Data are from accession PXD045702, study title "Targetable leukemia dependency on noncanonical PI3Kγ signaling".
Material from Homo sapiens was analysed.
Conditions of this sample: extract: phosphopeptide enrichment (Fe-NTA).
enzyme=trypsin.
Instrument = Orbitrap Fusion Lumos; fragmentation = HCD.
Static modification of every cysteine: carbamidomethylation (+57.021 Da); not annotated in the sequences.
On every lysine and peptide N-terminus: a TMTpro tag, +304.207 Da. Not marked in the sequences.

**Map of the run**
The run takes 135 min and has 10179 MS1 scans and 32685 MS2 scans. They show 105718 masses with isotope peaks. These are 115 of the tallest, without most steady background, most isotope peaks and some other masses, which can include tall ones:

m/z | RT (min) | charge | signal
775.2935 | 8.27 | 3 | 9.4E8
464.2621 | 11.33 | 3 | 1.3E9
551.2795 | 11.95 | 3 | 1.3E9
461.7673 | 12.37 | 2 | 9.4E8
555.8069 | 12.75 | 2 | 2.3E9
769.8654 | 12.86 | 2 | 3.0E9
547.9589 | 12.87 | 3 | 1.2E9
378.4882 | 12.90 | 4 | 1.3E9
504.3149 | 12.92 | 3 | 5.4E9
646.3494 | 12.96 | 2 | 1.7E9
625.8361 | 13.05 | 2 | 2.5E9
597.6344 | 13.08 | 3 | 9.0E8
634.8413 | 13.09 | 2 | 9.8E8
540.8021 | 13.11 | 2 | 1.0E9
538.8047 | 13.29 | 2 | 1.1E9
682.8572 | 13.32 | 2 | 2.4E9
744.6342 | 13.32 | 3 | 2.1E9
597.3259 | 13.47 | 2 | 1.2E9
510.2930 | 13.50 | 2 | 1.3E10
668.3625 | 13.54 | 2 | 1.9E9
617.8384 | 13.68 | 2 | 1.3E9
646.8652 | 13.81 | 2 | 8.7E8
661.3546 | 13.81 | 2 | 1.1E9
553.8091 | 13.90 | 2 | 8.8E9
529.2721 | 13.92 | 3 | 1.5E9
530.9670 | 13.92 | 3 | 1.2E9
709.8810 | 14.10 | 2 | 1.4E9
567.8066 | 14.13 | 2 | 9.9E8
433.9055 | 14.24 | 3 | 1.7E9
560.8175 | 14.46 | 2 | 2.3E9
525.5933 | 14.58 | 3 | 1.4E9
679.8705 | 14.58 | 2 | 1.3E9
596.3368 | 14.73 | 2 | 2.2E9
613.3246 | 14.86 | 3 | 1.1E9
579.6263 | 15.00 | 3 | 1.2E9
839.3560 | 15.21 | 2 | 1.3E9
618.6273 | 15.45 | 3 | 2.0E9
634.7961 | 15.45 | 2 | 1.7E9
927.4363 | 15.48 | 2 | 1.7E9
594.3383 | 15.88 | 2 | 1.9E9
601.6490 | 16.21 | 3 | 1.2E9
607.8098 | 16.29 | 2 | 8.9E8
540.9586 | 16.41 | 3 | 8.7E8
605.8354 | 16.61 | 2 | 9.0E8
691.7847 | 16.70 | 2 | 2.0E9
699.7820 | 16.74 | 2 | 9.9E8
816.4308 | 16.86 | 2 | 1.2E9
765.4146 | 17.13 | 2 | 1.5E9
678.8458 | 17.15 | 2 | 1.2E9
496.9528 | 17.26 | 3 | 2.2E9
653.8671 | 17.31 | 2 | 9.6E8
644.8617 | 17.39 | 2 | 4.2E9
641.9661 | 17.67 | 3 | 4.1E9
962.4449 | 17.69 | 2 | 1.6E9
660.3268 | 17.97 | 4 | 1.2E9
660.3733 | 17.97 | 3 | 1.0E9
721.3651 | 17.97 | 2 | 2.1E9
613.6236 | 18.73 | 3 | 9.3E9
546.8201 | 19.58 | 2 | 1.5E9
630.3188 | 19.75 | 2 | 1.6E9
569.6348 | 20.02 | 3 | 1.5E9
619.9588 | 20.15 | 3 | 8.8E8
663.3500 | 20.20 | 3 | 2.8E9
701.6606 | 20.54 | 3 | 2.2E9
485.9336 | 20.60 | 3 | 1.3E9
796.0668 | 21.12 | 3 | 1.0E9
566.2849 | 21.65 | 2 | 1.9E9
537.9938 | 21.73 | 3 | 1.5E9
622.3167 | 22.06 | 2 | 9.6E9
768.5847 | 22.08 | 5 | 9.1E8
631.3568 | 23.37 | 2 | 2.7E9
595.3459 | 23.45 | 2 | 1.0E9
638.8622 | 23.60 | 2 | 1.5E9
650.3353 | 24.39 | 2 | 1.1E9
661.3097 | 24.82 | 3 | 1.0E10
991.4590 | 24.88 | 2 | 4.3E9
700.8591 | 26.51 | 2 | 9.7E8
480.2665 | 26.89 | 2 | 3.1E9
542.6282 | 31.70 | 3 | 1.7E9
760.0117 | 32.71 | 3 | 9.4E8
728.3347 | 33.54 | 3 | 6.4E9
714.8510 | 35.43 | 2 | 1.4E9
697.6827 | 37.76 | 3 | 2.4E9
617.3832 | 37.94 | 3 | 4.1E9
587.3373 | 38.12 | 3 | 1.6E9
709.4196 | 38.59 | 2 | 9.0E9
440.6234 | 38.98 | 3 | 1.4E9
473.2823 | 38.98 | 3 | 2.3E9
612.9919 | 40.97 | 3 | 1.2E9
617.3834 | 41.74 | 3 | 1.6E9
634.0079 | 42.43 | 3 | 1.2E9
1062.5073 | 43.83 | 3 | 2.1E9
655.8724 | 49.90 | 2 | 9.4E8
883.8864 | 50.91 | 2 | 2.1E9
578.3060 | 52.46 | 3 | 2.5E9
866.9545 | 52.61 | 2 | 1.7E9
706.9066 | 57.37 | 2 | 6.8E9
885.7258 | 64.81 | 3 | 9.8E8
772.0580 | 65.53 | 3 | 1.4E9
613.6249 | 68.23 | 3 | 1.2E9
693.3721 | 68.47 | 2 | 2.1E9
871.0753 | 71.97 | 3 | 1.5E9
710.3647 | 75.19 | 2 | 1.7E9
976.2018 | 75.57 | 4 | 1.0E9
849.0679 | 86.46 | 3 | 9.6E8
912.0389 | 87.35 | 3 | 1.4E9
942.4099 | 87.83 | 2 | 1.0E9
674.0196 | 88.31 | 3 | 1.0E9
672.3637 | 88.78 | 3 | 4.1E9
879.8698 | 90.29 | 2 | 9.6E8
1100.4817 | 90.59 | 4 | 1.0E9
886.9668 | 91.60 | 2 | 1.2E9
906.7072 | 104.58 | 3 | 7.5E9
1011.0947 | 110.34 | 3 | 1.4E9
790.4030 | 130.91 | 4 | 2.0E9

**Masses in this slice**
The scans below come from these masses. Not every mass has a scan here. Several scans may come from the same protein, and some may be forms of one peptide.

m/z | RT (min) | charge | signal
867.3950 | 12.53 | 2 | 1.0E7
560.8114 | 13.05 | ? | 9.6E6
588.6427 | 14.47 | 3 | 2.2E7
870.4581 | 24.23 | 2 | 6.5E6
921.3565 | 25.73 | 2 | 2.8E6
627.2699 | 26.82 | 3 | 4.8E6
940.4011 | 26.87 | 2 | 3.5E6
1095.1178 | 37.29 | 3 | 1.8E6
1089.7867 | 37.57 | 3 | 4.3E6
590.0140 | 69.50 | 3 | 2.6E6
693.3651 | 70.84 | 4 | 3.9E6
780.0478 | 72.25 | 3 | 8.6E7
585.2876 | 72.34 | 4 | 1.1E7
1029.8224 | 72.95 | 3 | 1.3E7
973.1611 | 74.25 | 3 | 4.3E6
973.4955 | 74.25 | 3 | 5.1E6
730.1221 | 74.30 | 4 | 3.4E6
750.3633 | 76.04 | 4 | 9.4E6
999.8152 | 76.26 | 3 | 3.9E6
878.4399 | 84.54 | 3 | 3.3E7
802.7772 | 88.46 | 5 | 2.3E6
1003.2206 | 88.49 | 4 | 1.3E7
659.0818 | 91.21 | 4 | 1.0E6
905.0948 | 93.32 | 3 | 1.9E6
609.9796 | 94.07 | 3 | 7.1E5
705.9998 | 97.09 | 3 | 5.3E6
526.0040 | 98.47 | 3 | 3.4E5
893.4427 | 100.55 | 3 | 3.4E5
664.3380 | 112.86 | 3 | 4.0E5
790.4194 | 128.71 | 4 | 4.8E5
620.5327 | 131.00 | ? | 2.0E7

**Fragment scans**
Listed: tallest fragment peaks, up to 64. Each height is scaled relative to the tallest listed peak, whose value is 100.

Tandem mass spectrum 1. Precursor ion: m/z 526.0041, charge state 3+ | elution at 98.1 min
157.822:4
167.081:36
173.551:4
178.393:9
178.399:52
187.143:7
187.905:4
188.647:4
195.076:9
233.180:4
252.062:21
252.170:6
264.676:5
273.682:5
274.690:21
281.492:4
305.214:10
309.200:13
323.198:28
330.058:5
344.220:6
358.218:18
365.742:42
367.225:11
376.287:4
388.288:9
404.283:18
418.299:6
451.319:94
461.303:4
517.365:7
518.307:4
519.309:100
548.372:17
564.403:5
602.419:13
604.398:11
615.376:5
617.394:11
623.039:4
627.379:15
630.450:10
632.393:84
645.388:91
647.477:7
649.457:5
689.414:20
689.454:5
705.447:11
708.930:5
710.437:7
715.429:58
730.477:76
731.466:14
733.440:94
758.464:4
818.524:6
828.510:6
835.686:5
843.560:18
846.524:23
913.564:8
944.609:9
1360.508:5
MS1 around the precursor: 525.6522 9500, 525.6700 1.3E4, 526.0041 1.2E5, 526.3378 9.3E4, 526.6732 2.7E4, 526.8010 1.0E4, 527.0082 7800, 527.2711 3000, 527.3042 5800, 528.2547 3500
Leading candidate: VDLTLLS[-18.0106]PK (confidence 90%)
Source protein: Isoform 4 of Microtubule-associated protein 4 (MAP4, P27816-4)
Assigned peaks: {"451.319": "y1", "548.372": "y2", "274.690": "y2(2+)", "617.394": "y3", "309.200": "y3(2+)", "730.477": "y4", "365.742": "y4(2+)", "843.560": "y5", "944.609": "y6", "404.283": "b1", "519.309": "b2", "632.393": "b3", "733.440": "b4", "846.524": "b5", "715.429": "b4-18", "828.510": "b5-18", "376.287": "a1", "604.398": "a3", "705.447": "a4", "818.524": "a5", "167.081": "internal S[-18.0106]P", "305.214": "whole tag"}

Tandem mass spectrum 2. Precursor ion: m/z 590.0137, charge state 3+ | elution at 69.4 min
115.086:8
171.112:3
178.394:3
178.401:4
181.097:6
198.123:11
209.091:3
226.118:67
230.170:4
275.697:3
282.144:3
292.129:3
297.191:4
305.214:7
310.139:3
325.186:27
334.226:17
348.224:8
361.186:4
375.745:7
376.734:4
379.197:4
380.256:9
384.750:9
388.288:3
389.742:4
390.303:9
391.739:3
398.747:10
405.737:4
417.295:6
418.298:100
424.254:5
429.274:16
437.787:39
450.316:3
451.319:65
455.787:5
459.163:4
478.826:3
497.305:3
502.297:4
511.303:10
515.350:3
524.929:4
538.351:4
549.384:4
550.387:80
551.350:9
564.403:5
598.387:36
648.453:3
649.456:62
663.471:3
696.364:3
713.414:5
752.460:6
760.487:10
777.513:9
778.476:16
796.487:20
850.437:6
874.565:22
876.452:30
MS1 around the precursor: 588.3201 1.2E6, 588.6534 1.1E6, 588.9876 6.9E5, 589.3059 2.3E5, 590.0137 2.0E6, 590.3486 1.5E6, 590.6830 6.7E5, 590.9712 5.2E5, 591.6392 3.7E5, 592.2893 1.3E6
Leading candidate: LPT[+79.9663]PTPQVVK (confidence 99%)
Source protein: Isoform 4 of Microtubule-associated protein 4 (MAP4, P27816-4)
Assigned peaks: {"451.319": "y1", "550.387": "y2", "275.697": "y2(2+)", "649.456": "y3", "777.513": "y4", "874.565": "y5", "437.787": "y5(2+)", "418.298": "b1", "515.350": "b2", "696.364": "b3", "760.487": "y4-17", "429.274": "y5-17(2+)", "598.387": "b3-98", "796.487": "b5-98", "876.452": "b5-18", "390.303": "a1", "198.123": "internal PQ-28", "226.118": "internal PQ", "325.186": "internal PQV", "424.254": "internal PQVV", "305.214": "whole tag"}

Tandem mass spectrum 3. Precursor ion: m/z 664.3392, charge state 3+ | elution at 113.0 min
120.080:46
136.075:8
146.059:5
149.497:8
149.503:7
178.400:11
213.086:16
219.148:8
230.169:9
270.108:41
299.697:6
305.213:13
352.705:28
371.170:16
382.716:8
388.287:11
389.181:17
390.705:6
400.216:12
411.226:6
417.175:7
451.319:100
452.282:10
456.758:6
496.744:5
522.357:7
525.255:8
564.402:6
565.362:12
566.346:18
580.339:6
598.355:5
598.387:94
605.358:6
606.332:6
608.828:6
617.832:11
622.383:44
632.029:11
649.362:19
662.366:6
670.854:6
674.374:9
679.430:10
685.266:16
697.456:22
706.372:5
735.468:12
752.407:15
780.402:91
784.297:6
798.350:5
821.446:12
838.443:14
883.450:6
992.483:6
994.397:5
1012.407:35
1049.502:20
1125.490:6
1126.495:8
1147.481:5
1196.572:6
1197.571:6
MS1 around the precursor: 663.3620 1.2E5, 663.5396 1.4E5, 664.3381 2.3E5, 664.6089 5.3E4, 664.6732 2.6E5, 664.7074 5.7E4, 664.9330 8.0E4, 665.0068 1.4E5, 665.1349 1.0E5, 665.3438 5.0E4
Leading candidate: FQS[+79.9663]MPDGFVFK (confidence 99%)
Source protein: Isoform 2 of M-phase inducer phosphatase 2 (CDC25B, P30305-3)
Assigned peaks: {"451.319": "y1", "598.387": "y2", "299.697": "y2(2+)", "697.456": "y3", "452.282": "b1", "580.339": "b2", "1147.481": "b7", "649.362": "b3-98", "780.402": "b4-98", "992.483": "b6-98", "1049.502": "b7-98", "1196.572": "b8-98", "213.086": "internal PD", "270.108": "internal PDG", "417.175": "internal PDGF", "120.080": "immonium F", "305.213": "whole tag", "1197.571": "b8-98 M+1"}

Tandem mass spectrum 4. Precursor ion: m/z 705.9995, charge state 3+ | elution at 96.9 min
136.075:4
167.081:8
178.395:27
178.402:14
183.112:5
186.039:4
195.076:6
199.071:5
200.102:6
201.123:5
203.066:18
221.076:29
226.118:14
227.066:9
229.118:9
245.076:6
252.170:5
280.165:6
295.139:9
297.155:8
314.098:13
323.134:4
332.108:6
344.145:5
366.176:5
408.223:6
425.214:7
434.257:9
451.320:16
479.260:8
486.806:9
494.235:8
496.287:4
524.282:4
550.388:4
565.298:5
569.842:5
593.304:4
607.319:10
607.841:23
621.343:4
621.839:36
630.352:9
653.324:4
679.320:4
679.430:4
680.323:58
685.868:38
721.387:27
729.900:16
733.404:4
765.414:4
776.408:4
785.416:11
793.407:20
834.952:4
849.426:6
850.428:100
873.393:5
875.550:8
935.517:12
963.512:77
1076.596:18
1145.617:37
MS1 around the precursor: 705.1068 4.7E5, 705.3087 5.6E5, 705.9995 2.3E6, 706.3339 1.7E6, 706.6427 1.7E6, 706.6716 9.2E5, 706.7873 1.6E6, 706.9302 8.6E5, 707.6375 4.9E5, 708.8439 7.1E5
Leading candidate: EMDLGLLS[+79.9663]PQAQVEDS (confidence 99%)
Source protein: Receptor-type tyrosine-protein kinase FLT3 (FLT3, P36888)
Assigned peaks: {"221.076": "y2", "873.393": "y8", "434.257": "b1", "565.298": "b2", "680.323": "b3", "793.407": "b4", "850.428": "b5", "963.512": "b6", "1076.596": "b7", "203.066": "y2-18", "332.108": "y3-18", "1145.617": "b8-98", "765.414": "a4", "935.517": "a6", "200.102": "internal QA", "201.123": "internal DL-28", "226.118": "internal PQ", "227.066": "internal ED-18", "229.118": "internal DL", "245.076": "internal ED", "297.155": "internal PQA", "344.145": "internal VED", "425.214": "internal PQAQ", "524.282": "internal PQAQV", "653.324": "internal PQAQVE"}

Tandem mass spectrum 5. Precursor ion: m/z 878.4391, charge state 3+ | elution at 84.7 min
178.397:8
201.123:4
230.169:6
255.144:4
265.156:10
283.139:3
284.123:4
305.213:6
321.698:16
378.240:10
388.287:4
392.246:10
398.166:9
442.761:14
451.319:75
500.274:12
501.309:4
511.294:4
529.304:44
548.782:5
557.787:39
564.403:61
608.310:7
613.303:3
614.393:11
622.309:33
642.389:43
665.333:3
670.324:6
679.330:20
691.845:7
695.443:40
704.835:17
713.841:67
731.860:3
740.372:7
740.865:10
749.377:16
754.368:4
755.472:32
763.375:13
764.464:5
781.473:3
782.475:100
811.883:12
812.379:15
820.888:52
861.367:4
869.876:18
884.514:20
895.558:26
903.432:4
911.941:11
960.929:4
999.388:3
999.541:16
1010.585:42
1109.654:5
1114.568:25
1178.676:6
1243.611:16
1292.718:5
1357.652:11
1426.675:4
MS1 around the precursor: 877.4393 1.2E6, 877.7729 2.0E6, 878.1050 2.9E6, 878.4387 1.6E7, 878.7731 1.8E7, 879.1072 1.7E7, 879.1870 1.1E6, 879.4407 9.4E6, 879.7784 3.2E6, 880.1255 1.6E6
Leading candidate: SHILEDDENS[+79.9663]VDISMLK (confidence 99%)
Source protein: WD repeat and HMG-box DNA-binding protein 1 (WDHD1, O75717)
Assigned peaks: {"451.319": "y1", "564.403": "y2", "695.443": "y3", "782.475": "y4", "895.558": "y5", "1010.585": "y6", "1109.654": "y7", "392.246": "b1", "529.304": "b2", "265.156": "b2(2+)", "642.389": "b3", "321.698": "b3(2+)", "755.472": "b4", "378.240": "b4(2+)", "884.514": "b5", "442.761": "b5(2+)", "999.541": "b6", "500.274": "b6(2+)", "1114.568": "b7", "557.787": "b7(2+)", "1243.611": "b8", "622.309": "b8(2+)", "1357.652": "b9", "679.330": "b9(2+)", "869.876": "b12(2+)", "764.464": "y4-18", "1178.676": "y8-98", "1292.718": "y9-98", "511.294": "b2-18", "548.782": "b7-18(2+)", "613.303": "b8-18(2+)", "670.324": "b9-18(2+)", "1426.675": "b10-98", "713.841": "b10-98(2+)", "763.375": "b11-98(2+)", "820.888": "b12-98(2+)", "861.367": "b12-17(2+)", "960.929": "b14-18(2+)", "501.309": "a2", "614.393": "a3", "201.123": "internal IS", "305.213": "whole tag"}

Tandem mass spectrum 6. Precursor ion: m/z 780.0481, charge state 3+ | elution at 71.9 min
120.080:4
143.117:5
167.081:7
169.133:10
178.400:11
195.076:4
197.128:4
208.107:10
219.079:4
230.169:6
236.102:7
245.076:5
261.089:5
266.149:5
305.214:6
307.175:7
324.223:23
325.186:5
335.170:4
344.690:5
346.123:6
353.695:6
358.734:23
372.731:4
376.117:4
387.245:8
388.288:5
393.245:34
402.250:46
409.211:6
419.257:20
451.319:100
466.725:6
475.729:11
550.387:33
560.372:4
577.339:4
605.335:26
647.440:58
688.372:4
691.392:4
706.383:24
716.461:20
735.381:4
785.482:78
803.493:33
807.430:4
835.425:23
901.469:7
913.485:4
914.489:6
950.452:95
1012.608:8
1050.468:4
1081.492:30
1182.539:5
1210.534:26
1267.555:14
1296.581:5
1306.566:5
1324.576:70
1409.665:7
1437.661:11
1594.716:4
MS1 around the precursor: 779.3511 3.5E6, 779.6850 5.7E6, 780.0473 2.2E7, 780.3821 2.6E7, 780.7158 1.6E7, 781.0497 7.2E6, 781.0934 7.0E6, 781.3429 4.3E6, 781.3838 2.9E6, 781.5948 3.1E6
Leading candidate: NWTEDMEGGISS[+79.9663]PVK (confidence 99%)
Source protein: Nuclear factor 1 C-type (NFIC, P08651)
Assigned peaks: {"451.319": "y1", "550.387": "y2", "647.440": "y3", "324.223": "y3(2+)", "901.469": "y5", "419.257": "b1", "605.335": "b2", "706.383": "b3", "835.425": "b4", "950.452": "b5", "1081.492": "b6", "1210.534": "b7", "1267.555": "b8", "1324.576": "b9", "1437.661": "b10", "716.461": "y4-98", "358.734": "y4-98(2+)", "803.493": "y5-98", "402.250": "y5-98(2+)", "688.372": "b3-18", "1306.566": "b9-18", "577.339": "a2", "807.430": "a4", "1182.539": "a7", "1296.581": "a9", "1409.665": "a10", "169.133": "internal PV-28", "197.128": "internal PV", "245.076": "internal ED", "261.089": "internal ME", "346.123": "internal TED", "376.117": "internal EDM", "305.214": "whole tag"}

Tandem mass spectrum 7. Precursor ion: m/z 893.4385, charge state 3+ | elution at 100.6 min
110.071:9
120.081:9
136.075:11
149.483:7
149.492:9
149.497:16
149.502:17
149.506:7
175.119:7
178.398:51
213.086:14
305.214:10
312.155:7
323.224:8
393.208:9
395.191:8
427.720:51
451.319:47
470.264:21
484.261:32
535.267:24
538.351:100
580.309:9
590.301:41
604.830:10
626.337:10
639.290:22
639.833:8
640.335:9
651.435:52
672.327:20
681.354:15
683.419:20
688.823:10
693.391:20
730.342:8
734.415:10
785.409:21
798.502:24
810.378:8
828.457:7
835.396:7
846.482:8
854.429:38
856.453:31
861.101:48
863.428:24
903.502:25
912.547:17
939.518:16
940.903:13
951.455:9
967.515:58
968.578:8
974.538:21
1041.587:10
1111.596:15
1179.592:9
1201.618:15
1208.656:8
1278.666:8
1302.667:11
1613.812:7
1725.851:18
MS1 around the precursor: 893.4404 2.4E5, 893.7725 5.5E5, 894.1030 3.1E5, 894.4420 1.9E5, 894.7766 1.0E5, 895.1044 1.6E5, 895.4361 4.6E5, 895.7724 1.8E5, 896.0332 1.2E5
Leading candidate: DDHLS[+79.9663]LPDVTCENFISK (confidence 99%)
Source protein: Chromodomain-helicase-DNA-binding protein 6 (CHD6, Q8TD26)
Assigned peaks: {"451.319": "y1", "538.351": "y2", "651.435": "y3", "798.502": "y4", "912.547": "y5", "1041.587": "y6", "1201.618": "y7", "1302.667": "y8", "1613.812": "y11", "535.267": "b2", "672.327": "b3", "785.409": "b4", "393.208": "b4(2+)", "639.290": "b8(2+)", "688.823": "b9(2+)", "940.903": "b13(2+)", "854.429": "b5-98", "427.720": "b5-98(2+)", "967.515": "b6-98", "484.261": "b6-98(2+)", "1179.592": "b8-98", "590.301": "b8-98(2+)", "1278.666": "b9-98", "639.833": "b9-98(2+)", "730.342": "b10-18(2+)", "213.086": "internal PD", "312.155": "internal PDV", "110.071": "immonium H", "120.081": "immonium F", "305.214": "whole tag", "640.335": "b9-98(2+) M+1"}

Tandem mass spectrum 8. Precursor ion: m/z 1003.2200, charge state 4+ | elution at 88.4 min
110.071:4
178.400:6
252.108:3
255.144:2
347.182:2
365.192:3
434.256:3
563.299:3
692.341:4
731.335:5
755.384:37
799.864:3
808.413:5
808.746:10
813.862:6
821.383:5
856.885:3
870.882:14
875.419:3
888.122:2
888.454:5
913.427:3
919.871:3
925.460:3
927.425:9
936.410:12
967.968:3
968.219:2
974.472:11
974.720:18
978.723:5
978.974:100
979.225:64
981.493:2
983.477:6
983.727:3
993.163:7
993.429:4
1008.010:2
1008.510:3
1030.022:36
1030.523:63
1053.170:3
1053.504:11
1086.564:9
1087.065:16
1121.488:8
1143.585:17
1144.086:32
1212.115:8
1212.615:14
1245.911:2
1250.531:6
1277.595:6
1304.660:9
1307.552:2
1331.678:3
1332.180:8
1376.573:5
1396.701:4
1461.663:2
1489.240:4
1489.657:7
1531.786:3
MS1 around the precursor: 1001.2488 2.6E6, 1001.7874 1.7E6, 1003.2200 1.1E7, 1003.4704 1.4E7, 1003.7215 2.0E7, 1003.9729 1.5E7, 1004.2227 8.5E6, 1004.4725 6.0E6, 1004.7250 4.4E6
Leading candidate: EEEEDGQEGS[+79.9663]IHNLPLVTSQRPFYDGPMPTPR (confidence 99%)
Source protein: WD repeat and HMG-box DNA-binding protein 1 (WDHD1, O75717)
Assigned peaks: {"755.384": "y7", "1277.595": "y11", "875.419": "y15(2+)", "981.493": "y17(2+)", "1030.022": "y18(2+)", "1086.564": "y19(2+)", "1143.585": "y20(2+)", "1212.115": "y21(2+)", "808.413": "y21(3+)", "434.256": "b1", "563.299": "b2", "692.341": "b3", "821.383": "b4", "936.410": "b5", "993.429": "b6", "1121.488": "b7", "1250.531": "b8", "1307.552": "b9", "919.871": "b13(2+)", "255.144": "y2-17", "1331.678": "y24-98(2+)", "1376.573": "b10-98", "1489.657": "b11-98", "813.862": "b12-98(2+)", "870.882": "b13-98(2+)", "927.425": "b14-98(2+)", "978.723": "precursor-98(4+)", "365.192": "internal IHN", "110.071": "immonium H", "808.746": "y21(3+) M+1", "1030.523": "y18(2+) M+1", "1087.065": "y19(2+) M+1", "1144.086": "y20(2+) M+1", "1212.615": "y21(2+) M+1", "1332.180": "y24-98(2+) M+1"}

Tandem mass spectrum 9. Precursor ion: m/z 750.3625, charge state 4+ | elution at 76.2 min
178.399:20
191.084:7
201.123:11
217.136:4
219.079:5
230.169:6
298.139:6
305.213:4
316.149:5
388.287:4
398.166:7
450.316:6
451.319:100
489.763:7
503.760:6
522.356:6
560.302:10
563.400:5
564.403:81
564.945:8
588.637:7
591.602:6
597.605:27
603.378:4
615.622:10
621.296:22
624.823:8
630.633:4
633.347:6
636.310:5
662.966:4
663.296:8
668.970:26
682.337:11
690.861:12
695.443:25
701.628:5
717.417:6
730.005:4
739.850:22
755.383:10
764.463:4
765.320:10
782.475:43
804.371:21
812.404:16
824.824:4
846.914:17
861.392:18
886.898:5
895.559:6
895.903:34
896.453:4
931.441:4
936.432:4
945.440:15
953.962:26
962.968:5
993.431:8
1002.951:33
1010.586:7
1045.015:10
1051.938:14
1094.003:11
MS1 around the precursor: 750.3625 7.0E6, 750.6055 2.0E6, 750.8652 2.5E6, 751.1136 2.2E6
Leading candidate: QRS[+79.9663]HILEDDENS[+79.9663]VDISMLK with an M+1 precursor (confidence 99%)
Source protein: WD repeat and HMG-box DNA-binding protein 1 (WDHD1, O75717)
Assigned peaks: {"451.319": "y1", "564.403": "y2", "695.443": "y3", "782.475": "y4", "895.559": "y5", "1010.586": "y6", "503.760": "b5(2+)", "560.302": "b6(2+)", "624.823": "b7(2+)", "682.337": "b8(2+)", "739.850": "b9(2+)", "804.371": "b10(2+)", "861.392": "b11(2+)", "1051.938": "b14(2+)", "701.628": "b14(3+)", "764.463": "y4-18", "633.347": "b8-98(2+)", "690.861": "b9-98(2+)", "755.383": "b10-98(2+)", "812.404": "b11-98(2+)", "895.903": "b12-98(2+)", "945.440": "b13-98(2+)", "1002.951": "b14-98(2+)", "191.084": "internal SM-28", "201.123": "internal IS", "219.079": "internal SM", "298.139": "internal DIS-18", "316.149": "internal DIS", "305.213": "whole tag"}

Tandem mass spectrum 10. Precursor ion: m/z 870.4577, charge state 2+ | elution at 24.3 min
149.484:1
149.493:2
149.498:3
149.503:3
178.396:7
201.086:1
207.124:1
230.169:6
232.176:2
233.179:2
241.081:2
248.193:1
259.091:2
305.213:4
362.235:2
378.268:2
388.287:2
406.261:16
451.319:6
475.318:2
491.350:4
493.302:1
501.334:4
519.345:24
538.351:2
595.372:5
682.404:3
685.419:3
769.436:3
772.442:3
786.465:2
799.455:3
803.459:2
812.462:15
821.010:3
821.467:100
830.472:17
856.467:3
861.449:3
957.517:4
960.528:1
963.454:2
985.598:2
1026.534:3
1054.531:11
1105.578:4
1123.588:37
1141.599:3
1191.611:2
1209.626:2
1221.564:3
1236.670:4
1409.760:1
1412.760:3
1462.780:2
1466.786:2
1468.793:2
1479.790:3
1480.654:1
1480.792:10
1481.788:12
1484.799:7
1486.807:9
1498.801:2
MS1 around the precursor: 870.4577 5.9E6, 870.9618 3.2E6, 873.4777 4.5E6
Leading candidate: TLPS[+79.9663]TSSSGSK (confidence 98%)
Source protein: Nuclear factor 1 C-type (NFIC, P08651)
Assigned peaks: {"451.319": "y1", "538.351": "y2", "595.372": "y3", "682.404": "y4", "769.436": "y5", "856.467": "y6", "957.517": "y7", "1221.564": "y9", "406.261": "b1", "519.345": "b2", "1026.534": "y8-98", "1123.588": "y9-98", "1236.670": "y10-98", "501.334": "b2-18", "685.419": "b4-98", "786.465": "b5-98", "960.528": "b7-98", "1191.611": "b10-98", "378.268": "a1", "491.350": "a2", "821.467": "precursor-98(2+)", "861.449": "precursor-18(2+)", "305.213": "whole tag"}

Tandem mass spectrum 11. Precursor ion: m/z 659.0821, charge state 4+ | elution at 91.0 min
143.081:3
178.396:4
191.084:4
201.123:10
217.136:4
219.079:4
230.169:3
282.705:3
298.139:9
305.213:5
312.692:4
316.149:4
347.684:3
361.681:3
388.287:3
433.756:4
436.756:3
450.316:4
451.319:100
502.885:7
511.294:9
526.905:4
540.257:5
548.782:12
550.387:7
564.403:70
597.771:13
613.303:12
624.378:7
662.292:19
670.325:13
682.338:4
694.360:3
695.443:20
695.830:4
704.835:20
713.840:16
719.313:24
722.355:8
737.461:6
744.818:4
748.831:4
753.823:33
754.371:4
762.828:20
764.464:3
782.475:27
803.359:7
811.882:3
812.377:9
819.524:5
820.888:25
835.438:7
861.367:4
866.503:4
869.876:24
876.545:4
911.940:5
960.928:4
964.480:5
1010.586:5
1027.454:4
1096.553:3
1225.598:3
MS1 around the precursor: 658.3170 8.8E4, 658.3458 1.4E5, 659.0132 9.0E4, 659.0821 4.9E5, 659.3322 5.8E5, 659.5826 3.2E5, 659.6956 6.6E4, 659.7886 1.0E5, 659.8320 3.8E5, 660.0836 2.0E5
Same neutral mass as scan 5, at another charge, but 6 min later. A modification may sit on another residue here, which would move the fragments between the two sites. Recurring here: that scan's b12(2+), y1, y2, y3, y4 and y6.
Leading candidate: S[+79.9663]HILEDDENSVDISMLK (confidence 99%)
Source protein: WD repeat and HMG-box DNA-binding protein 1 (WDHD1, O75717)
Assigned peaks: {"451.319": "y1", "564.403": "y2", "282.705": "y2(2+)", "695.443": "y3", "782.475": "y4", "1010.586": "y6", "722.355": "b3", "361.681": "b3(2+)", "835.438": "b4", "964.480": "b5", "540.257": "b6(2+)", "597.771": "b7(2+)", "662.292": "b8(2+)", "719.313": "b9(2+)", "762.828": "b10(2+)", "869.876": "b12(2+)", "764.464": "y4-18", "511.294": "b2-98", "624.378": "b3-98", "312.692": "b3-98(2+)", "737.461": "b4-98", "866.503": "b5-98", "433.756": "b5-98(2+)", "1096.553": "b7-98", "548.782": "b7-98(2+)", "1225.598": "b8-98", "613.303": "b8-98(2+)", "670.325": "b9-98(2+)", "713.840": "b10-98(2+)", "753.823": "b10-18(2+)", "803.359": "b11-18(2+)", "820.888": "b12-98(2+)", "861.367": "b12-17(2+)", "960.928": "b14-18(2+)", "694.360": "a3", "191.084": "internal SM-28", "201.123": "internal IS", "219.079": "internal SM", "298.139": "internal DIS-18", "316.149": "internal DIS", "305.213": "whole tag"}

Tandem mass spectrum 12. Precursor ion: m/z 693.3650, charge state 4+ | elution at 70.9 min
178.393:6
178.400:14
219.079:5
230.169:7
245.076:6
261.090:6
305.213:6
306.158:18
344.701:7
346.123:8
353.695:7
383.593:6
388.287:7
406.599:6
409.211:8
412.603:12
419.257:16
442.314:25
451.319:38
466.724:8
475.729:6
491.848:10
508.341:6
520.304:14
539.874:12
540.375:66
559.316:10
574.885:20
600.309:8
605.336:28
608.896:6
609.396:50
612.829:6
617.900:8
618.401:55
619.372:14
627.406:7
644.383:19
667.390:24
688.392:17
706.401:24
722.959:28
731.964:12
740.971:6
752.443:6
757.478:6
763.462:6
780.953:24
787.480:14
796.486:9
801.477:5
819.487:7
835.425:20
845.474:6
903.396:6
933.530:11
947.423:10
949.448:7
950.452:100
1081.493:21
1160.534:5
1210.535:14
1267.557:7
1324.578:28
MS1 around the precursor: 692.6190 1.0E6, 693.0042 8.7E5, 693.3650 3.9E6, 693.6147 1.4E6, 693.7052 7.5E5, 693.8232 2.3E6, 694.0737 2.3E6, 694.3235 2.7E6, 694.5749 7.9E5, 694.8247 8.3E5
Relative to scan 6, the neutral mass is about 432.31 Da heavier. Recurring here: scan 6's b2, b4, b5, b6, b7, b8, b9 and y1. Shifted by that mass, divided by the ion's charge: scan 6's y3(2+) to 540.375 (y4(2+) here).
Leading candidate: NWTEDMEGGISS[+79.9663]PVKK (confidence 98%)
Source protein: Nuclear factor 1 C-type (NFIC, P08651)
Assigned peaks: {"451.319": "y1", "442.314": "y2(2+)", "491.848": "y3(2+)", "540.375": "y4(2+)", "667.390": "y6(2+)", "752.443": "y8(2+)", "780.953": "y9(2+)", "845.474": "y10(2+)", "419.257": "b1", "605.336": "b2", "835.425": "b4", "950.452": "b5", "1081.493": "b6", "1210.535": "b7", "1267.557": "b8", "1324.578": "b9", "574.885": "y5-98(2+)", "618.401": "y6-98(2+)", "731.964": "y9-98(2+)", "796.486": "y10-98(2+)", "245.076": "internal ED", "261.090": "internal ME", "346.123": "internal TED", "305.213": "whole tag"}

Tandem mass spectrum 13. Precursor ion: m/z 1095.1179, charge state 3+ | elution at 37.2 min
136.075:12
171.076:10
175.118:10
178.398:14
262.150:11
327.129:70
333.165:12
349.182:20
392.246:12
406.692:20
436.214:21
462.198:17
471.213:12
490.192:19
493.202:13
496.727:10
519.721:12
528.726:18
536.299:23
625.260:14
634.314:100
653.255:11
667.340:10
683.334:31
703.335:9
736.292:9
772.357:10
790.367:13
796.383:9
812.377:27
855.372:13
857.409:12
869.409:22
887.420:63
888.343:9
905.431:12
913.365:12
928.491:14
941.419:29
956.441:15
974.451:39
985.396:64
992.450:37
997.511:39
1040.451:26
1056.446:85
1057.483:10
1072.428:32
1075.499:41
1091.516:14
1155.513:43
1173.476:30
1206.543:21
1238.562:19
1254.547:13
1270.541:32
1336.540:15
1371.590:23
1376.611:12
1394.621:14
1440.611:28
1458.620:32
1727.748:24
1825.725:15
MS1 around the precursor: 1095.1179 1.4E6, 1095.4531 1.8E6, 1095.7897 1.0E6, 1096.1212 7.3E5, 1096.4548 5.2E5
Leading candidate: SGSM[+15.9949]EEDVDTSPGGDYYTSPSS[+79.9663]PTSSSR (confidence 98%)
Source protein: Nuclear factor 1 C-type (NFIC, P08651)
Assigned peaks: {"175.118": "y1", "262.150": "y2", "349.182": "y3", "436.214": "y4", "634.314": "y6", "888.343": "y8", "985.396": "y9", "493.202": "y9(2+)", "1072.428": "y10", "1173.476": "y11", "1336.540": "y12", "1825.725": "y17", "913.365": "y17(2+)", "392.246": "b1", "536.299": "b3", "683.334": "b4", "812.377": "b5", "941.419": "b6", "1056.446": "b7", "1155.513": "b8", "1270.541": "b9", "1371.590": "b10", "1458.620": "b11", "703.335": "y7-98", "790.367": "y8-98", "887.420": "y9-98", "974.451": "y10-98", "1075.499": "y11-98", "1238.562": "y12-98", "1727.748": "y17-98", "992.450": "b7-64", "1091.516": "b8-64", "1206.543": "b9-64", "1394.621": "b11-64", "1440.611": "b11-18", "327.129": "internal PGGD", "490.192": "internal PGGDY", "653.255": "internal PGGDYY", "136.075": "immonium Y"}

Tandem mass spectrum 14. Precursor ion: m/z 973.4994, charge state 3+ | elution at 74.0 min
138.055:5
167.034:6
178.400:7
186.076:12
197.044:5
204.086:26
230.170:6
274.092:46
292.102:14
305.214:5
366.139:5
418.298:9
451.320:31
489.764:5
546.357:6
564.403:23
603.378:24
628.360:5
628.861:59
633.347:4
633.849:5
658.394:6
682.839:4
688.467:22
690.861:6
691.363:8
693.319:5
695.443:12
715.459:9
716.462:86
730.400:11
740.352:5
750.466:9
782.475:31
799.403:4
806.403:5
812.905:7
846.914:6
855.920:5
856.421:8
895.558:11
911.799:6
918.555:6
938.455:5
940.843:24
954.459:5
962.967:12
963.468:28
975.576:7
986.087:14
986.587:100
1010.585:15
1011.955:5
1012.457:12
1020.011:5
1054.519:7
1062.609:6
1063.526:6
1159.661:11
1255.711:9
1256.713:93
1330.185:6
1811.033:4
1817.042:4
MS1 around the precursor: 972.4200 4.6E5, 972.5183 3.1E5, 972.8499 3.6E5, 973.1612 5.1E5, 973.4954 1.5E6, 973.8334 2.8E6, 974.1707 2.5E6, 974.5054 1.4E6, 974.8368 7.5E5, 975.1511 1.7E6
Leading candidate: QRS[+79.9663]HILEDDENSVDISMLK with an M+1 precursor (confidence 85%)
Source protein: WD repeat and HMG-box DNA-binding protein 1 (WDHD1, O75717)
Assigned peaks: {"451.320": "y1", "564.403": "y2", "695.443": "y3", "782.475": "y4", "895.558": "y5", "1010.585": "y6", "1011.955": "b14(2+)", "658.394": "b3-98", "633.347": "b8-98(2+)", "690.861": "b9-98(2+)", "855.920": "b12-98(2+)", "962.967": "b14-98(2+)", "305.214": "whole tag", "633.849": "b8-98(2+) M+1", "691.363": "b9-98(2+) M+1", "856.421": "b12-98(2+) M+1", "963.468": "b14-98(2+) M+1", "1012.457": "b14(2+) M+1"}

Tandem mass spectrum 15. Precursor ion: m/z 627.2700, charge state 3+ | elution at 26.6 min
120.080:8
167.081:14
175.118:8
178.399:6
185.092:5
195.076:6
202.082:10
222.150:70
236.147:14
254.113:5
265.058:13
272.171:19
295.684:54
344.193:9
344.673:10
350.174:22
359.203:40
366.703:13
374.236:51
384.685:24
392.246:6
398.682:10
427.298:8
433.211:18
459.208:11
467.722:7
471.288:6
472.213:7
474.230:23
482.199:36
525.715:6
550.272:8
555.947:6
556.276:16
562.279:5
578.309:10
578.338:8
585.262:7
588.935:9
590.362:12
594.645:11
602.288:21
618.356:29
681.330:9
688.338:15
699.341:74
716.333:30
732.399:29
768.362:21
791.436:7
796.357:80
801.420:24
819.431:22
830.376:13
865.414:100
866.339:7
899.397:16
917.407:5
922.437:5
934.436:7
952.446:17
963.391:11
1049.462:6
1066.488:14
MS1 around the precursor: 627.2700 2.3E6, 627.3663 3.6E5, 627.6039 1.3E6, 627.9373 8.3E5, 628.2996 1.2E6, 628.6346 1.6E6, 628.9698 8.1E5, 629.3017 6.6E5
Leading candidate: S[+79.9663]PFNSPS[+79.9663]PQDSPR (confidence 99%)
Source protein: Nuclear factor 1 C-type (NFIC, P08651)
Assigned peaks: {"175.118": "y1", "272.171": "y2", "359.203": "y3", "474.230": "y4", "602.288": "y5", "699.341": "y6", "350.174": "y6(2+)", "866.339": "y7", "963.391": "y8", "482.199": "y8(2+)", "525.715": "y9(2+)", "472.213": "b1", "716.333": "b3", "830.376": "b4", "917.407": "b5", "585.262": "y5-17", "681.330": "y6-18", "768.362": "y7-98", "384.685": "y7-98(2+)", "865.414": "y8-98", "433.211": "y8-98(2+)", "952.446": "y9-98", "1066.488": "y10-98", "471.288": "b2-98", "618.356": "b3-98", "732.399": "b4-98", "819.431": "b5-98", "899.397": "b5-18", "688.338": "a3", "167.081": "internal SP-18", "185.092": "internal SP", "202.082": "internal NS", "265.058": "internal PS[+79.9663]", "120.080": "immonium F"}

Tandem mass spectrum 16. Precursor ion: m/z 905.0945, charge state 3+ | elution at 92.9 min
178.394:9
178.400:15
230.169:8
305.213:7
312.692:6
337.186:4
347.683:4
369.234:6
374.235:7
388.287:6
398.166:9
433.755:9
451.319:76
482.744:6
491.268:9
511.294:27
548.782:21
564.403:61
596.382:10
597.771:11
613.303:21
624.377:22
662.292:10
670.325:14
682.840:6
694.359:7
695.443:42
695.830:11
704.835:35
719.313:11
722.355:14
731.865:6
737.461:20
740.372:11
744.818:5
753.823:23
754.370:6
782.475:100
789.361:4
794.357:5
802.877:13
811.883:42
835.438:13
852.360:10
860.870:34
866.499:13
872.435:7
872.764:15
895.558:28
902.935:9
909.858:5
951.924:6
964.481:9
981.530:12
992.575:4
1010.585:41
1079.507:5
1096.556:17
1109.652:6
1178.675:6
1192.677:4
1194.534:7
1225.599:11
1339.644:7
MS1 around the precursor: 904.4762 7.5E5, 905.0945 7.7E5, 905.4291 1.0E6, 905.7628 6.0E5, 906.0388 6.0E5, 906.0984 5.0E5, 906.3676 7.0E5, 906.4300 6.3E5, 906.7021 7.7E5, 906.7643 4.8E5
Relative to scan 11, the neutral mass is about 79.96 Da heavier. The peaks in common include scan 11's b7(2+), b8(2+), b9(2+), y1, y2, y3, y4 and y6. Moved by the same mass, divided by the ion's charge: scan 11's b12(2+) to 909.858.
Leading candidate: S[+79.9663]HILEDDENS[+79.9663]VDISMLK (confidence 99%)
Source protein: WD repeat and HMG-box DNA-binding protein 1 (WDHD1, O75717)
Assigned peaks: {"451.319": "y1", "564.403": "y2", "695.443": "y3", "782.475": "y4", "895.558": "y5", "1010.585": "y6", "1109.652": "y7", "722.355": "b3", "835.438": "b4", "964.481": "b5", "482.744": "b5(2+)", "1079.507": "b6", "1194.534": "b7", "597.771": "b7(2+)", "662.292": "b8(2+)", "719.313": "b9(2+)", "909.858": "b12(2+)", "992.575": "y6-18", "1178.675": "y8-98", "511.294": "b2-98", "624.377": "b3-98", "312.692": "b3-98(2+)", "737.461": "b4-98", "369.234": "b4-98(2+)", "866.499": "b5-98", "433.755": "b5-98(2+)", "981.530": "b6-98", "491.268": "b6-98(2+)", "1096.556": "b7-98", "548.782": "b7-98(2+)", "1225.599": "b8-98", "613.303": "b8-98(2+)", "1339.644": "b9-98", "670.325": "b9-98(2+)", "753.823": "b10-98(2+)", "860.870": "b12-98(2+)", "694.359": "a3", "872.435": "precursor-98(3+)", "305.213": "whole tag", "872.764": "precursor-98(3+) M+1"}

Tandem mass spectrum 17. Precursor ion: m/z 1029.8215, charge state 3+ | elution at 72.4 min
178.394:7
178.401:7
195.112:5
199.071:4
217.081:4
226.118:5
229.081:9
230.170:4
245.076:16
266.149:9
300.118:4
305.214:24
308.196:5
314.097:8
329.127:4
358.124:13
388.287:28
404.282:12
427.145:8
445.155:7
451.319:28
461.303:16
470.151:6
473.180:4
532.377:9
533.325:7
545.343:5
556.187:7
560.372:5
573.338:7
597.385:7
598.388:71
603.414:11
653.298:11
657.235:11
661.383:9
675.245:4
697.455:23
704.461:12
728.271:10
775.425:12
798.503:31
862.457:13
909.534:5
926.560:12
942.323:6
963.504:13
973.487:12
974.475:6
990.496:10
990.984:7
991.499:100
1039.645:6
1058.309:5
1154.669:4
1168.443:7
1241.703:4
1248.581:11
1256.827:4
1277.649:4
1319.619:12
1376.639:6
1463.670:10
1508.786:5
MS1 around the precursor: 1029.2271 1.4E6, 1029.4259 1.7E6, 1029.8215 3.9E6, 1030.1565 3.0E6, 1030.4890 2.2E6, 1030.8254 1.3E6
Leading candidate: VEQNSEPCAGSS[+79.9663]SESDLQTVFK (confidence 45%); or VEQNSEPCAGSSS[+79.9663]ESDLQTVFK (confidence 45%); or VEQNSEPCAGS[+79.9663]SSESDLQTVFK (confidence 5%)
Source protein: Putative E3 ubiquitin-protein ligase UBR7 (UBR7, Q8N806)
Assigned peaks, taking the likeliest candidate: {"451.319": "y1", "598.388": "y2", "697.455": "y3", "798.503": "y4", "926.560": "y5", "1039.645": "y6", "1154.669": "y7", "1241.703": "y8", "404.282": "b1", "533.325": "b2", "661.383": "b3", "775.425": "b4", "862.457": "b5", "991.499": "b6", "1248.581": "b8", "1319.619": "b9", "1376.639": "b10", "1463.670": "b11", "909.534": "y5-17", "973.487": "b6-18", "974.475": "b6-17", "963.504": "a6", "199.071": "internal SE-18", "217.081": "internal SE", "329.127": "internal PCA", "473.180": "internal PCAGS", "305.214": "whole tag"}

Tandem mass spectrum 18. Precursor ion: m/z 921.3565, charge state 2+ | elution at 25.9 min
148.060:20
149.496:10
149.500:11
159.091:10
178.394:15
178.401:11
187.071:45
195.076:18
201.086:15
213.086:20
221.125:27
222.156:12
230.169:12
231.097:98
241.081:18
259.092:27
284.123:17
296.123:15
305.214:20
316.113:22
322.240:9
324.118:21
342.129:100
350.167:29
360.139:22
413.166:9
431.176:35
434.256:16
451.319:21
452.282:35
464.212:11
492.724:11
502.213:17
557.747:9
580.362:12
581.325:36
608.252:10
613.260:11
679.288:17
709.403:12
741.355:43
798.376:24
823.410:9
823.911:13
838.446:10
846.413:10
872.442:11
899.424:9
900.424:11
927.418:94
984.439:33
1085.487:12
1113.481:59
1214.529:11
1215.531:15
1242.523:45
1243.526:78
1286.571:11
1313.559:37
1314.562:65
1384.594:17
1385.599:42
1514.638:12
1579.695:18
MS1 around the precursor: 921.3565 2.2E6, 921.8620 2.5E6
Leading candidate: FECGEGEEAAET[+79.9663]E (confidence 99%)
Source protein: Elongation factor Ts, mitochondrial (TSFM, P43897)
Assigned peaks: {"148.060": "y1", "452.282": "b1", "581.325": "b2", "741.355": "b3", "798.376": "b4", "927.418": "b5", "984.439": "b6", "1113.481": "b7", "1242.523": "b8", "1313.559": "b9", "1384.594": "b10", "231.097": "y2-98", "360.139": "y3-98", "431.176": "y4-98", "502.213": "y5-98", "899.424": "a5", "1085.487": "a7", "1214.529": "a8", "316.113": "internal EGE", "305.214": "whole tag", "1215.531": "a8 M+1"}

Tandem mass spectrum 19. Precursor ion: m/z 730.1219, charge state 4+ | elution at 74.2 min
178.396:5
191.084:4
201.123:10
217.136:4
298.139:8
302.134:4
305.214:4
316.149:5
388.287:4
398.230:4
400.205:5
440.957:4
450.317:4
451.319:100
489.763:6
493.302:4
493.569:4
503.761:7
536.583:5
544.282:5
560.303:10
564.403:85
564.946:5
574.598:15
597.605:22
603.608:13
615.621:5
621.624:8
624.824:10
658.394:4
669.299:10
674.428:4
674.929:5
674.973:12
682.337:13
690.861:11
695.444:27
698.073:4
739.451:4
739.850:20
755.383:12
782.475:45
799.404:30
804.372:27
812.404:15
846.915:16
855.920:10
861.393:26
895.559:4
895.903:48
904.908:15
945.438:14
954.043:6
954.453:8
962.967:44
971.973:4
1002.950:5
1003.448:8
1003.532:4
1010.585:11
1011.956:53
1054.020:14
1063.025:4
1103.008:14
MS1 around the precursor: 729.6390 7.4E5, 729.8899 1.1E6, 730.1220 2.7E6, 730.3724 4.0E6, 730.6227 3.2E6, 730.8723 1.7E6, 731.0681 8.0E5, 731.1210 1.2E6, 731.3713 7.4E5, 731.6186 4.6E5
Against scan 16, the neutral mass is about 204.20 Da heavier. The peaks in common include scan 16's y1, y2, y3, y4, y5 and y6. Moved by the same mass, divided by the ion's charge: scan 16's b12(2+) to 1011.956 (b14(2+) here).
Leading candidate: QRS[+79.9663]HILEDDENSVDISMLK (confidence 99%)
Source protein: WD repeat and HMG-box DNA-binding protein 1 (WDHD1, O75717)
Assigned peaks: {"451.319": "y1", "564.403": "y2", "695.444": "y3", "782.475": "y4", "895.559": "y5", "1010.585": "y6", "503.761": "b5(2+)", "560.303": "b6(2+)", "624.824": "b7(2+)", "682.337": "b8(2+)", "739.850": "b9(2+)", "493.569": "b9(3+)", "804.372": "b10(2+)", "536.583": "b10(3+)", "861.393": "b11(2+)", "574.598": "b11(3+)", "904.908": "b12(2+)", "603.608": "b12(3+)", "1011.956": "b14(2+)", "674.973": "b14(3+)", "658.394": "b3-98", "398.230": "b4-98(2+)", "690.861": "b9-98(2+)", "755.383": "b10-98(2+)", "812.404": "b11-98(2+)", "855.920": "b12-98(2+)", "895.903": "b12-18(2+)", "945.438": "b13-18(2+)", "962.967": "b14-98(2+)", "1002.950": "b14-18(2+)", "1003.448": "b14-17(2+)", "1063.025": "b16-98(2+)", "1103.008": "b16-18(2+)", "201.123": "internal IS", "298.139": "internal DIS-18", "302.134": "internal SVD", "316.149": "internal DIS", "305.214": "whole tag"}

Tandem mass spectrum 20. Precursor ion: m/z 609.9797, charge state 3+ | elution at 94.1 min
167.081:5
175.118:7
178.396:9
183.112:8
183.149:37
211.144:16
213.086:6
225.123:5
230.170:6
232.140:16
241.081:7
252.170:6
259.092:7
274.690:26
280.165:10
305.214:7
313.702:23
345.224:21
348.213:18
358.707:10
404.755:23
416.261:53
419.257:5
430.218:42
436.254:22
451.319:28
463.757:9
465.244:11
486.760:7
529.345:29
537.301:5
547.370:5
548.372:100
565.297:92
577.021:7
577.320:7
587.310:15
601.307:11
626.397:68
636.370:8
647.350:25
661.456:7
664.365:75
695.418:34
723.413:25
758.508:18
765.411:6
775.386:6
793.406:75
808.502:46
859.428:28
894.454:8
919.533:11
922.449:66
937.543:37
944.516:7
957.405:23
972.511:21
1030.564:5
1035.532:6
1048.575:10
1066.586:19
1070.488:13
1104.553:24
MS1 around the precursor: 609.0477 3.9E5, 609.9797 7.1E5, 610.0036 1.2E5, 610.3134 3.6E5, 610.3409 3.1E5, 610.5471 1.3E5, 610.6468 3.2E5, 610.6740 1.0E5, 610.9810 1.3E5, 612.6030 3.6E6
Leading candidate: MEVEELS[+79.9663]PLALGR (confidence 99%)
Source protein: Isoform 2 of M-phase inducer phosphatase 2 (CDC25B, P30305-3) (or a close relative)
Assigned peaks: {"175.118": "y1", "232.140": "y2", "345.224": "y3", "416.261": "y4", "529.345": "y5", "626.397": "y6", "313.702": "y6(2+)", "436.254": "b1", "565.297": "b2", "664.365": "b3", "793.406": "b4", "922.449": "b5", "1035.532": "b6", "695.418": "y7-98", "348.213": "y7-98(2+)", "808.502": "y8-98", "404.755": "y8-98(2+)", "937.543": "y9-98", "1066.586": "y10-98", "1104.553": "b7-98", "537.301": "a2", "636.370": "a3", "765.411": "a4", "894.454": "a5", "577.320": "precursor-98(3+)", "183.149": "internal PL-28", "211.144": "internal PL", "241.081": "internal EE-18", "259.092": "internal EE", "305.214": "whole tag"}

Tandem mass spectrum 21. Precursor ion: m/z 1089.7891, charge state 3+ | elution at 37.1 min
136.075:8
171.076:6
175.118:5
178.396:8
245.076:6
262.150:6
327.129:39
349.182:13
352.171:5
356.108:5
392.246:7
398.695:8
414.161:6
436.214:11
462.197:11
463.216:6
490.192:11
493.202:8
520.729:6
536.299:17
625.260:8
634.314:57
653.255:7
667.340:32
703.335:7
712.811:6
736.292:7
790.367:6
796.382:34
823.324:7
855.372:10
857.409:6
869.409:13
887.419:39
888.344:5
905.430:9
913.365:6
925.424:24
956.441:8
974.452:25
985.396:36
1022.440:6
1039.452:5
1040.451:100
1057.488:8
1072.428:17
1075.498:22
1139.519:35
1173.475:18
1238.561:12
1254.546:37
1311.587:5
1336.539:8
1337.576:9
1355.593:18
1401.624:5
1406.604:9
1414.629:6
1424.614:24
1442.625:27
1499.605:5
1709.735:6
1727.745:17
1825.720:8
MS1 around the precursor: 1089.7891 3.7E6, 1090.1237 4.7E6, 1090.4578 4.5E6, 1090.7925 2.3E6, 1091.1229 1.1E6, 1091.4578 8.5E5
Against scan 13, this peptide measures about 15.99 Da lighter. The peaks in common include that scan's y8, y9, y9(2+), y10, y11, y12, y17 and y17(2+). Shifted by that mass: that scan's b4 to 667.340, b5 to 796.382, b6 to 925.424, b7 to 1040.451, b8 to 1139.519.
Leading candidate: SGSMEEDVDTSPGGDYYTSPSS[+79.9663]PTSSSR (confidence 98%)
Source protein: Nuclear factor 1 C-type (NFIC, P08651)
Assigned peaks: {"175.118": "y1", "262.150": "y2", "349.182": "y3", "436.214": "y4", "634.314": "y6", "888.344": "y8", "985.396": "y9", "493.202": "y9(2+)", "1072.428": "y10", "1173.475": "y11", "1336.539": "y12", "1499.605": "y13", "1825.720": "y17", "913.365": "y17(2+)", "392.246": "b1", "536.299": "b3", "667.340": "b4", "796.382": "b5", "925.424": "b6", "1040.451": "b7", "1139.519": "b8", "1254.546": "b9", "1355.593": "b10", "1442.625": "b11", "703.335": "y7-98", "352.171": "y7-98(2+)", "790.367": "y8-98", "887.419": "y9-98", "974.452": "y10-98", "1075.498": "y11-98", "1238.561": "y12-98", "1401.624": "y13-98", "1727.745": "y17-98", "1022.440": "b7-18", "1337.576": "b10-18", "1424.614": "b11-18", "1414.629": "a11", "245.076": "internal ED", "327.129": "internal PGGD", "490.192": "internal PGGDY", "653.255": "internal PGGDYY", "136.075": "immonium Y"}

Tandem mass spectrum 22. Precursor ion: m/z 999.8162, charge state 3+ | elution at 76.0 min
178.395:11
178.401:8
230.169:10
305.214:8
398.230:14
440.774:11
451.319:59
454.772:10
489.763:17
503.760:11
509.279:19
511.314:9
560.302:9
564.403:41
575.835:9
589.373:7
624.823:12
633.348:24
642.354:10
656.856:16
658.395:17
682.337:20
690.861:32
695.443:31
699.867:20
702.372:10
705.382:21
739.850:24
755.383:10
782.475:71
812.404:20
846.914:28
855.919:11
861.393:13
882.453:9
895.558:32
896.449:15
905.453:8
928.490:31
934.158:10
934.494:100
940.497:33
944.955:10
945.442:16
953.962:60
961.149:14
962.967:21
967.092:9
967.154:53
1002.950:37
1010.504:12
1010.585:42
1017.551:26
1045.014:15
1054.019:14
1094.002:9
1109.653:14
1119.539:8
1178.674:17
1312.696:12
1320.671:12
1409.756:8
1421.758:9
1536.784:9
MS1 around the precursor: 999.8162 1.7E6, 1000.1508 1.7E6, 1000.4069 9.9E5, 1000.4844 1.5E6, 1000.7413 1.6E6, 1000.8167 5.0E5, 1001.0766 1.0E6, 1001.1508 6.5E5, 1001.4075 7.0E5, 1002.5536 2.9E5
Compared with scan 19, this peptide measures about 79.97 Da heavier. The peaks in common include scan 19's b9(2+), b11(2+), y1, y2, y3, y4, y5 and y6.
Leading candidate: QRS[+79.9663]HILEDDENS[+79.9663]VDISMLK (confidence 99%)
Source protein: WD repeat and HMG-box DNA-binding protein 1 (WDHD1, O75717)
Assigned peaks: {"451.319": "y1", "564.403": "y2", "695.443": "y3", "782.475": "y4", "895.558": "y5", "1010.585": "y6", "1109.653": "y7", "589.373": "b2", "503.760": "b5(2+)", "560.302": "b6(2+)", "624.823": "b7(2+)", "682.337": "b8(2+)", "739.850": "b9(2+)", "861.393": "b11(2+)", "1178.674": "y8-98", "1421.758": "y10-98", "1536.784": "y11-98", "658.395": "b3-98", "398.230": "b4-98(2+)", "454.772": "b5-98(2+)", "511.314": "b6-98(2+)", "575.835": "b7-98(2+)", "633.348": "b8-98(2+)", "690.861": "b9-98(2+)", "755.383": "b10-98(2+)", "812.404": "b11-98(2+)", "945.442": "b13-98(2+)", "1002.950": "b14-98(2+)", "967.154": "precursor-98(3+)", "305.214": "whole tag"}

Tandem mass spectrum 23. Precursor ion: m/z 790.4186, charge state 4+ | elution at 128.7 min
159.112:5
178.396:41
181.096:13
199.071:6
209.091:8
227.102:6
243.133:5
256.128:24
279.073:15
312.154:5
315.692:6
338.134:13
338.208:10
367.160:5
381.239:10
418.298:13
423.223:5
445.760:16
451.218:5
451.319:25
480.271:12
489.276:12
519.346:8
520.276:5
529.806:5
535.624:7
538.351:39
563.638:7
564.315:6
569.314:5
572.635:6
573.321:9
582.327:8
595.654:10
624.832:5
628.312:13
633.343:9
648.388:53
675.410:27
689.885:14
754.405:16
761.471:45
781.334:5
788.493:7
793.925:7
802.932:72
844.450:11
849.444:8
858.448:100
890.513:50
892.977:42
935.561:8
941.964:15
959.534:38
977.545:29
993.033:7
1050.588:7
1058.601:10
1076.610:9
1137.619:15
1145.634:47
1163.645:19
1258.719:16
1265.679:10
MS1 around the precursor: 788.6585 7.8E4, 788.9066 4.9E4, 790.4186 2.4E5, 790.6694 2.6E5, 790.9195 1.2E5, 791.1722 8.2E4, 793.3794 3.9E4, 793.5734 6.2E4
Leading candidate: ITELESVSLPT[+79.9663]PEIQSDFLHSK (confidence 99%)
Source protein: Isoform 4 of Microtubule-associated protein 4 (MAP4, P27816-4)
Assigned peaks: {"451.319": "y1", "538.351": "y2", "675.410": "y3", "338.208": "y3(2+)", "788.493": "y4", "935.561": "y5", "1050.588": "y6", "1137.619": "y7", "569.314": "y7(2+)", "1265.679": "y8", "633.343": "y8(2+)", "689.885": "y9(2+)", "754.405": "y10(2+)", "802.932": "y11(2+)", "535.624": "y11(3+)", "941.964": "y13(2+)", "628.312": "y13(3+)", "418.298": "b1", "519.346": "b2", "648.388": "b3", "761.471": "b4", "890.513": "b5", "977.545": "b6", "1076.610": "b7", "1163.645": "b8", "624.832": "y8-17(2+)", "793.925": "y11-18(2+)", "844.450": "y12-98(2+)", "892.977": "y13-98(2+)", "993.033": "y15-98(2+)", "959.534": "b6-18", "1058.601": "b7-18", "1145.634": "b8-18", "1258.719": "b9-18", "209.091": "internal PE-18", "227.102": "internal PE", "243.133": "internal EL", "279.073": "internal PT[+79.9663]"}

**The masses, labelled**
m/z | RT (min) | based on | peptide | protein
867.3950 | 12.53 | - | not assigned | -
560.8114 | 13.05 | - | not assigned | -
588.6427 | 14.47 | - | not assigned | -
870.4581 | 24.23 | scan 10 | TLPS[+79.9663]TSSSGSK | NFIC
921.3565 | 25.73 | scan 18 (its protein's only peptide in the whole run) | FECGEGEEAAET[+79.9663]E | TSFM (rests on one peptide)
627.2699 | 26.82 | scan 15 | S[+79.9663]PFNSPS[+79.9663]PQDSPR | NFIC
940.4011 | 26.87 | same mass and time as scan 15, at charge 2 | S[+79.9663]PFNSPS[+79.9663]PQDSPR | NFIC
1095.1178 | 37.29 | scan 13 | SGSM[+15.9949]EEDVDTSPGGDYYTSPSS[+79.9663]PTSSSR | NFIC
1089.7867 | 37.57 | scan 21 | SGSMEEDVDTSPGGDYYTSPSS[+79.9663]PTSSSR | NFIC
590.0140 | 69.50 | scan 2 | LPT[+79.9663]PTPQVVK | MAP4
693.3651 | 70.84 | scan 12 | NWTEDMEGGISS[+79.9663]PVKK | NFIC
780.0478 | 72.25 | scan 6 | NWTEDMEGGISS[+79.9663]PVK | NFIC
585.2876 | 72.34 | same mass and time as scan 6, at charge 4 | NWTEDMEGGISS[+79.9663]PVK | NFIC
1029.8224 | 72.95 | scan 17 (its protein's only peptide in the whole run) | VEQNSEPCAGSS[+79.9663]SESDLQTVFK (site uncertain) | UBR7 (rests on one peptide)
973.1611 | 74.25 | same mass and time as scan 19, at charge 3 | QRS[+79.9663]HILEDDENSVDISMLK | WDHD1
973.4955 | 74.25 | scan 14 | QRS[+79.9663]HILEDDENSVDISMLK with an M+1 precursor | WDHD1
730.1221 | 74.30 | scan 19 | QRS[+79.9663]HILEDDENSVDISMLK | WDHD1
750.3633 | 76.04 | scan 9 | QRS[+79.9663]HILEDDENS[+79.9663]VDISMLK with an M+1 precursor | WDHD1
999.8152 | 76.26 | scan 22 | QRS[+79.9663]HILEDDENS[+79.9663]VDISMLK | WDHD1
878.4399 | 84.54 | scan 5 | SHILEDDENS[+79.9663]VDISMLK | WDHD1
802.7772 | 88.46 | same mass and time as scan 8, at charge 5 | EEEEDGQEGS[+79.9663]IHNLPLVTSQRPFYDGPMPTPR | WDHD1
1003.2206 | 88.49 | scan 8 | EEEEDGQEGS[+79.9663]IHNLPLVTSQRPFYDGPMPTPR | WDHD1
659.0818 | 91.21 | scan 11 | S[+79.9663]HILEDDENSVDISMLK | WDHD1
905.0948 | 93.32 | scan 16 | S[+79.9663]HILEDDENS[+79.9663]VDISMLK | WDHD1
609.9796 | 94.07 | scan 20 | MEVEELS[+79.9663]PLALGR | CDC25B (or a close relative)
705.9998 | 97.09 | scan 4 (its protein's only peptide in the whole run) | EMDLGLLS[+79.9663]PQAQVEDS | FLT3 (rests on one peptide)
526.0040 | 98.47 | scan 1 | VDLTLLS[-18.0106]PK | MAP4
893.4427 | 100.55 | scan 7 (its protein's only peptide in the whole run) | DDHLS[+79.9663]LPDVTCENFISK | CHD6 (rests on one peptide)
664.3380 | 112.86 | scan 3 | FQS[+79.9663]MPDGFVFK | CDC25B
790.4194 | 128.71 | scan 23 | ITELESVSLPT[+79.9663]PEIQSDFLHSK | MAP4
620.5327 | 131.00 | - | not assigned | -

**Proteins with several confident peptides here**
- Scans 1, 2 and 23: 3 peptides of Isoform 4 of Microtubule-associated protein 4 (MAP4, P27816-4). These scans cover residues 50-59, 263-271 and 286-307 of its 872 residues.
- Scans 3 and 20: 2 peptides of Isoform 2 of M-phase inducer phosphatase 2 (CDC25B, P30305-3). These scans cover residues 149-159 and 202-214 of its 539 residues. 1 of the peptides could also come from a close relative.
- Scans 5, 8, 9, 11, 14, 16, 19 and 22: 3 peptides of WD repeat and HMG-box DNA-binding protein 1 (WDHD1, O75717). These scans cover residues 372-390 and 398-429 of its 1129 residues.
- Scans 6, 10, 12, 13, 15 and 21: 5 peptides of Nuclear factor 1 C-type (NFIC, P08651). These scans cover residues 270-280, 284-327 and 333-345 of its 508 residues.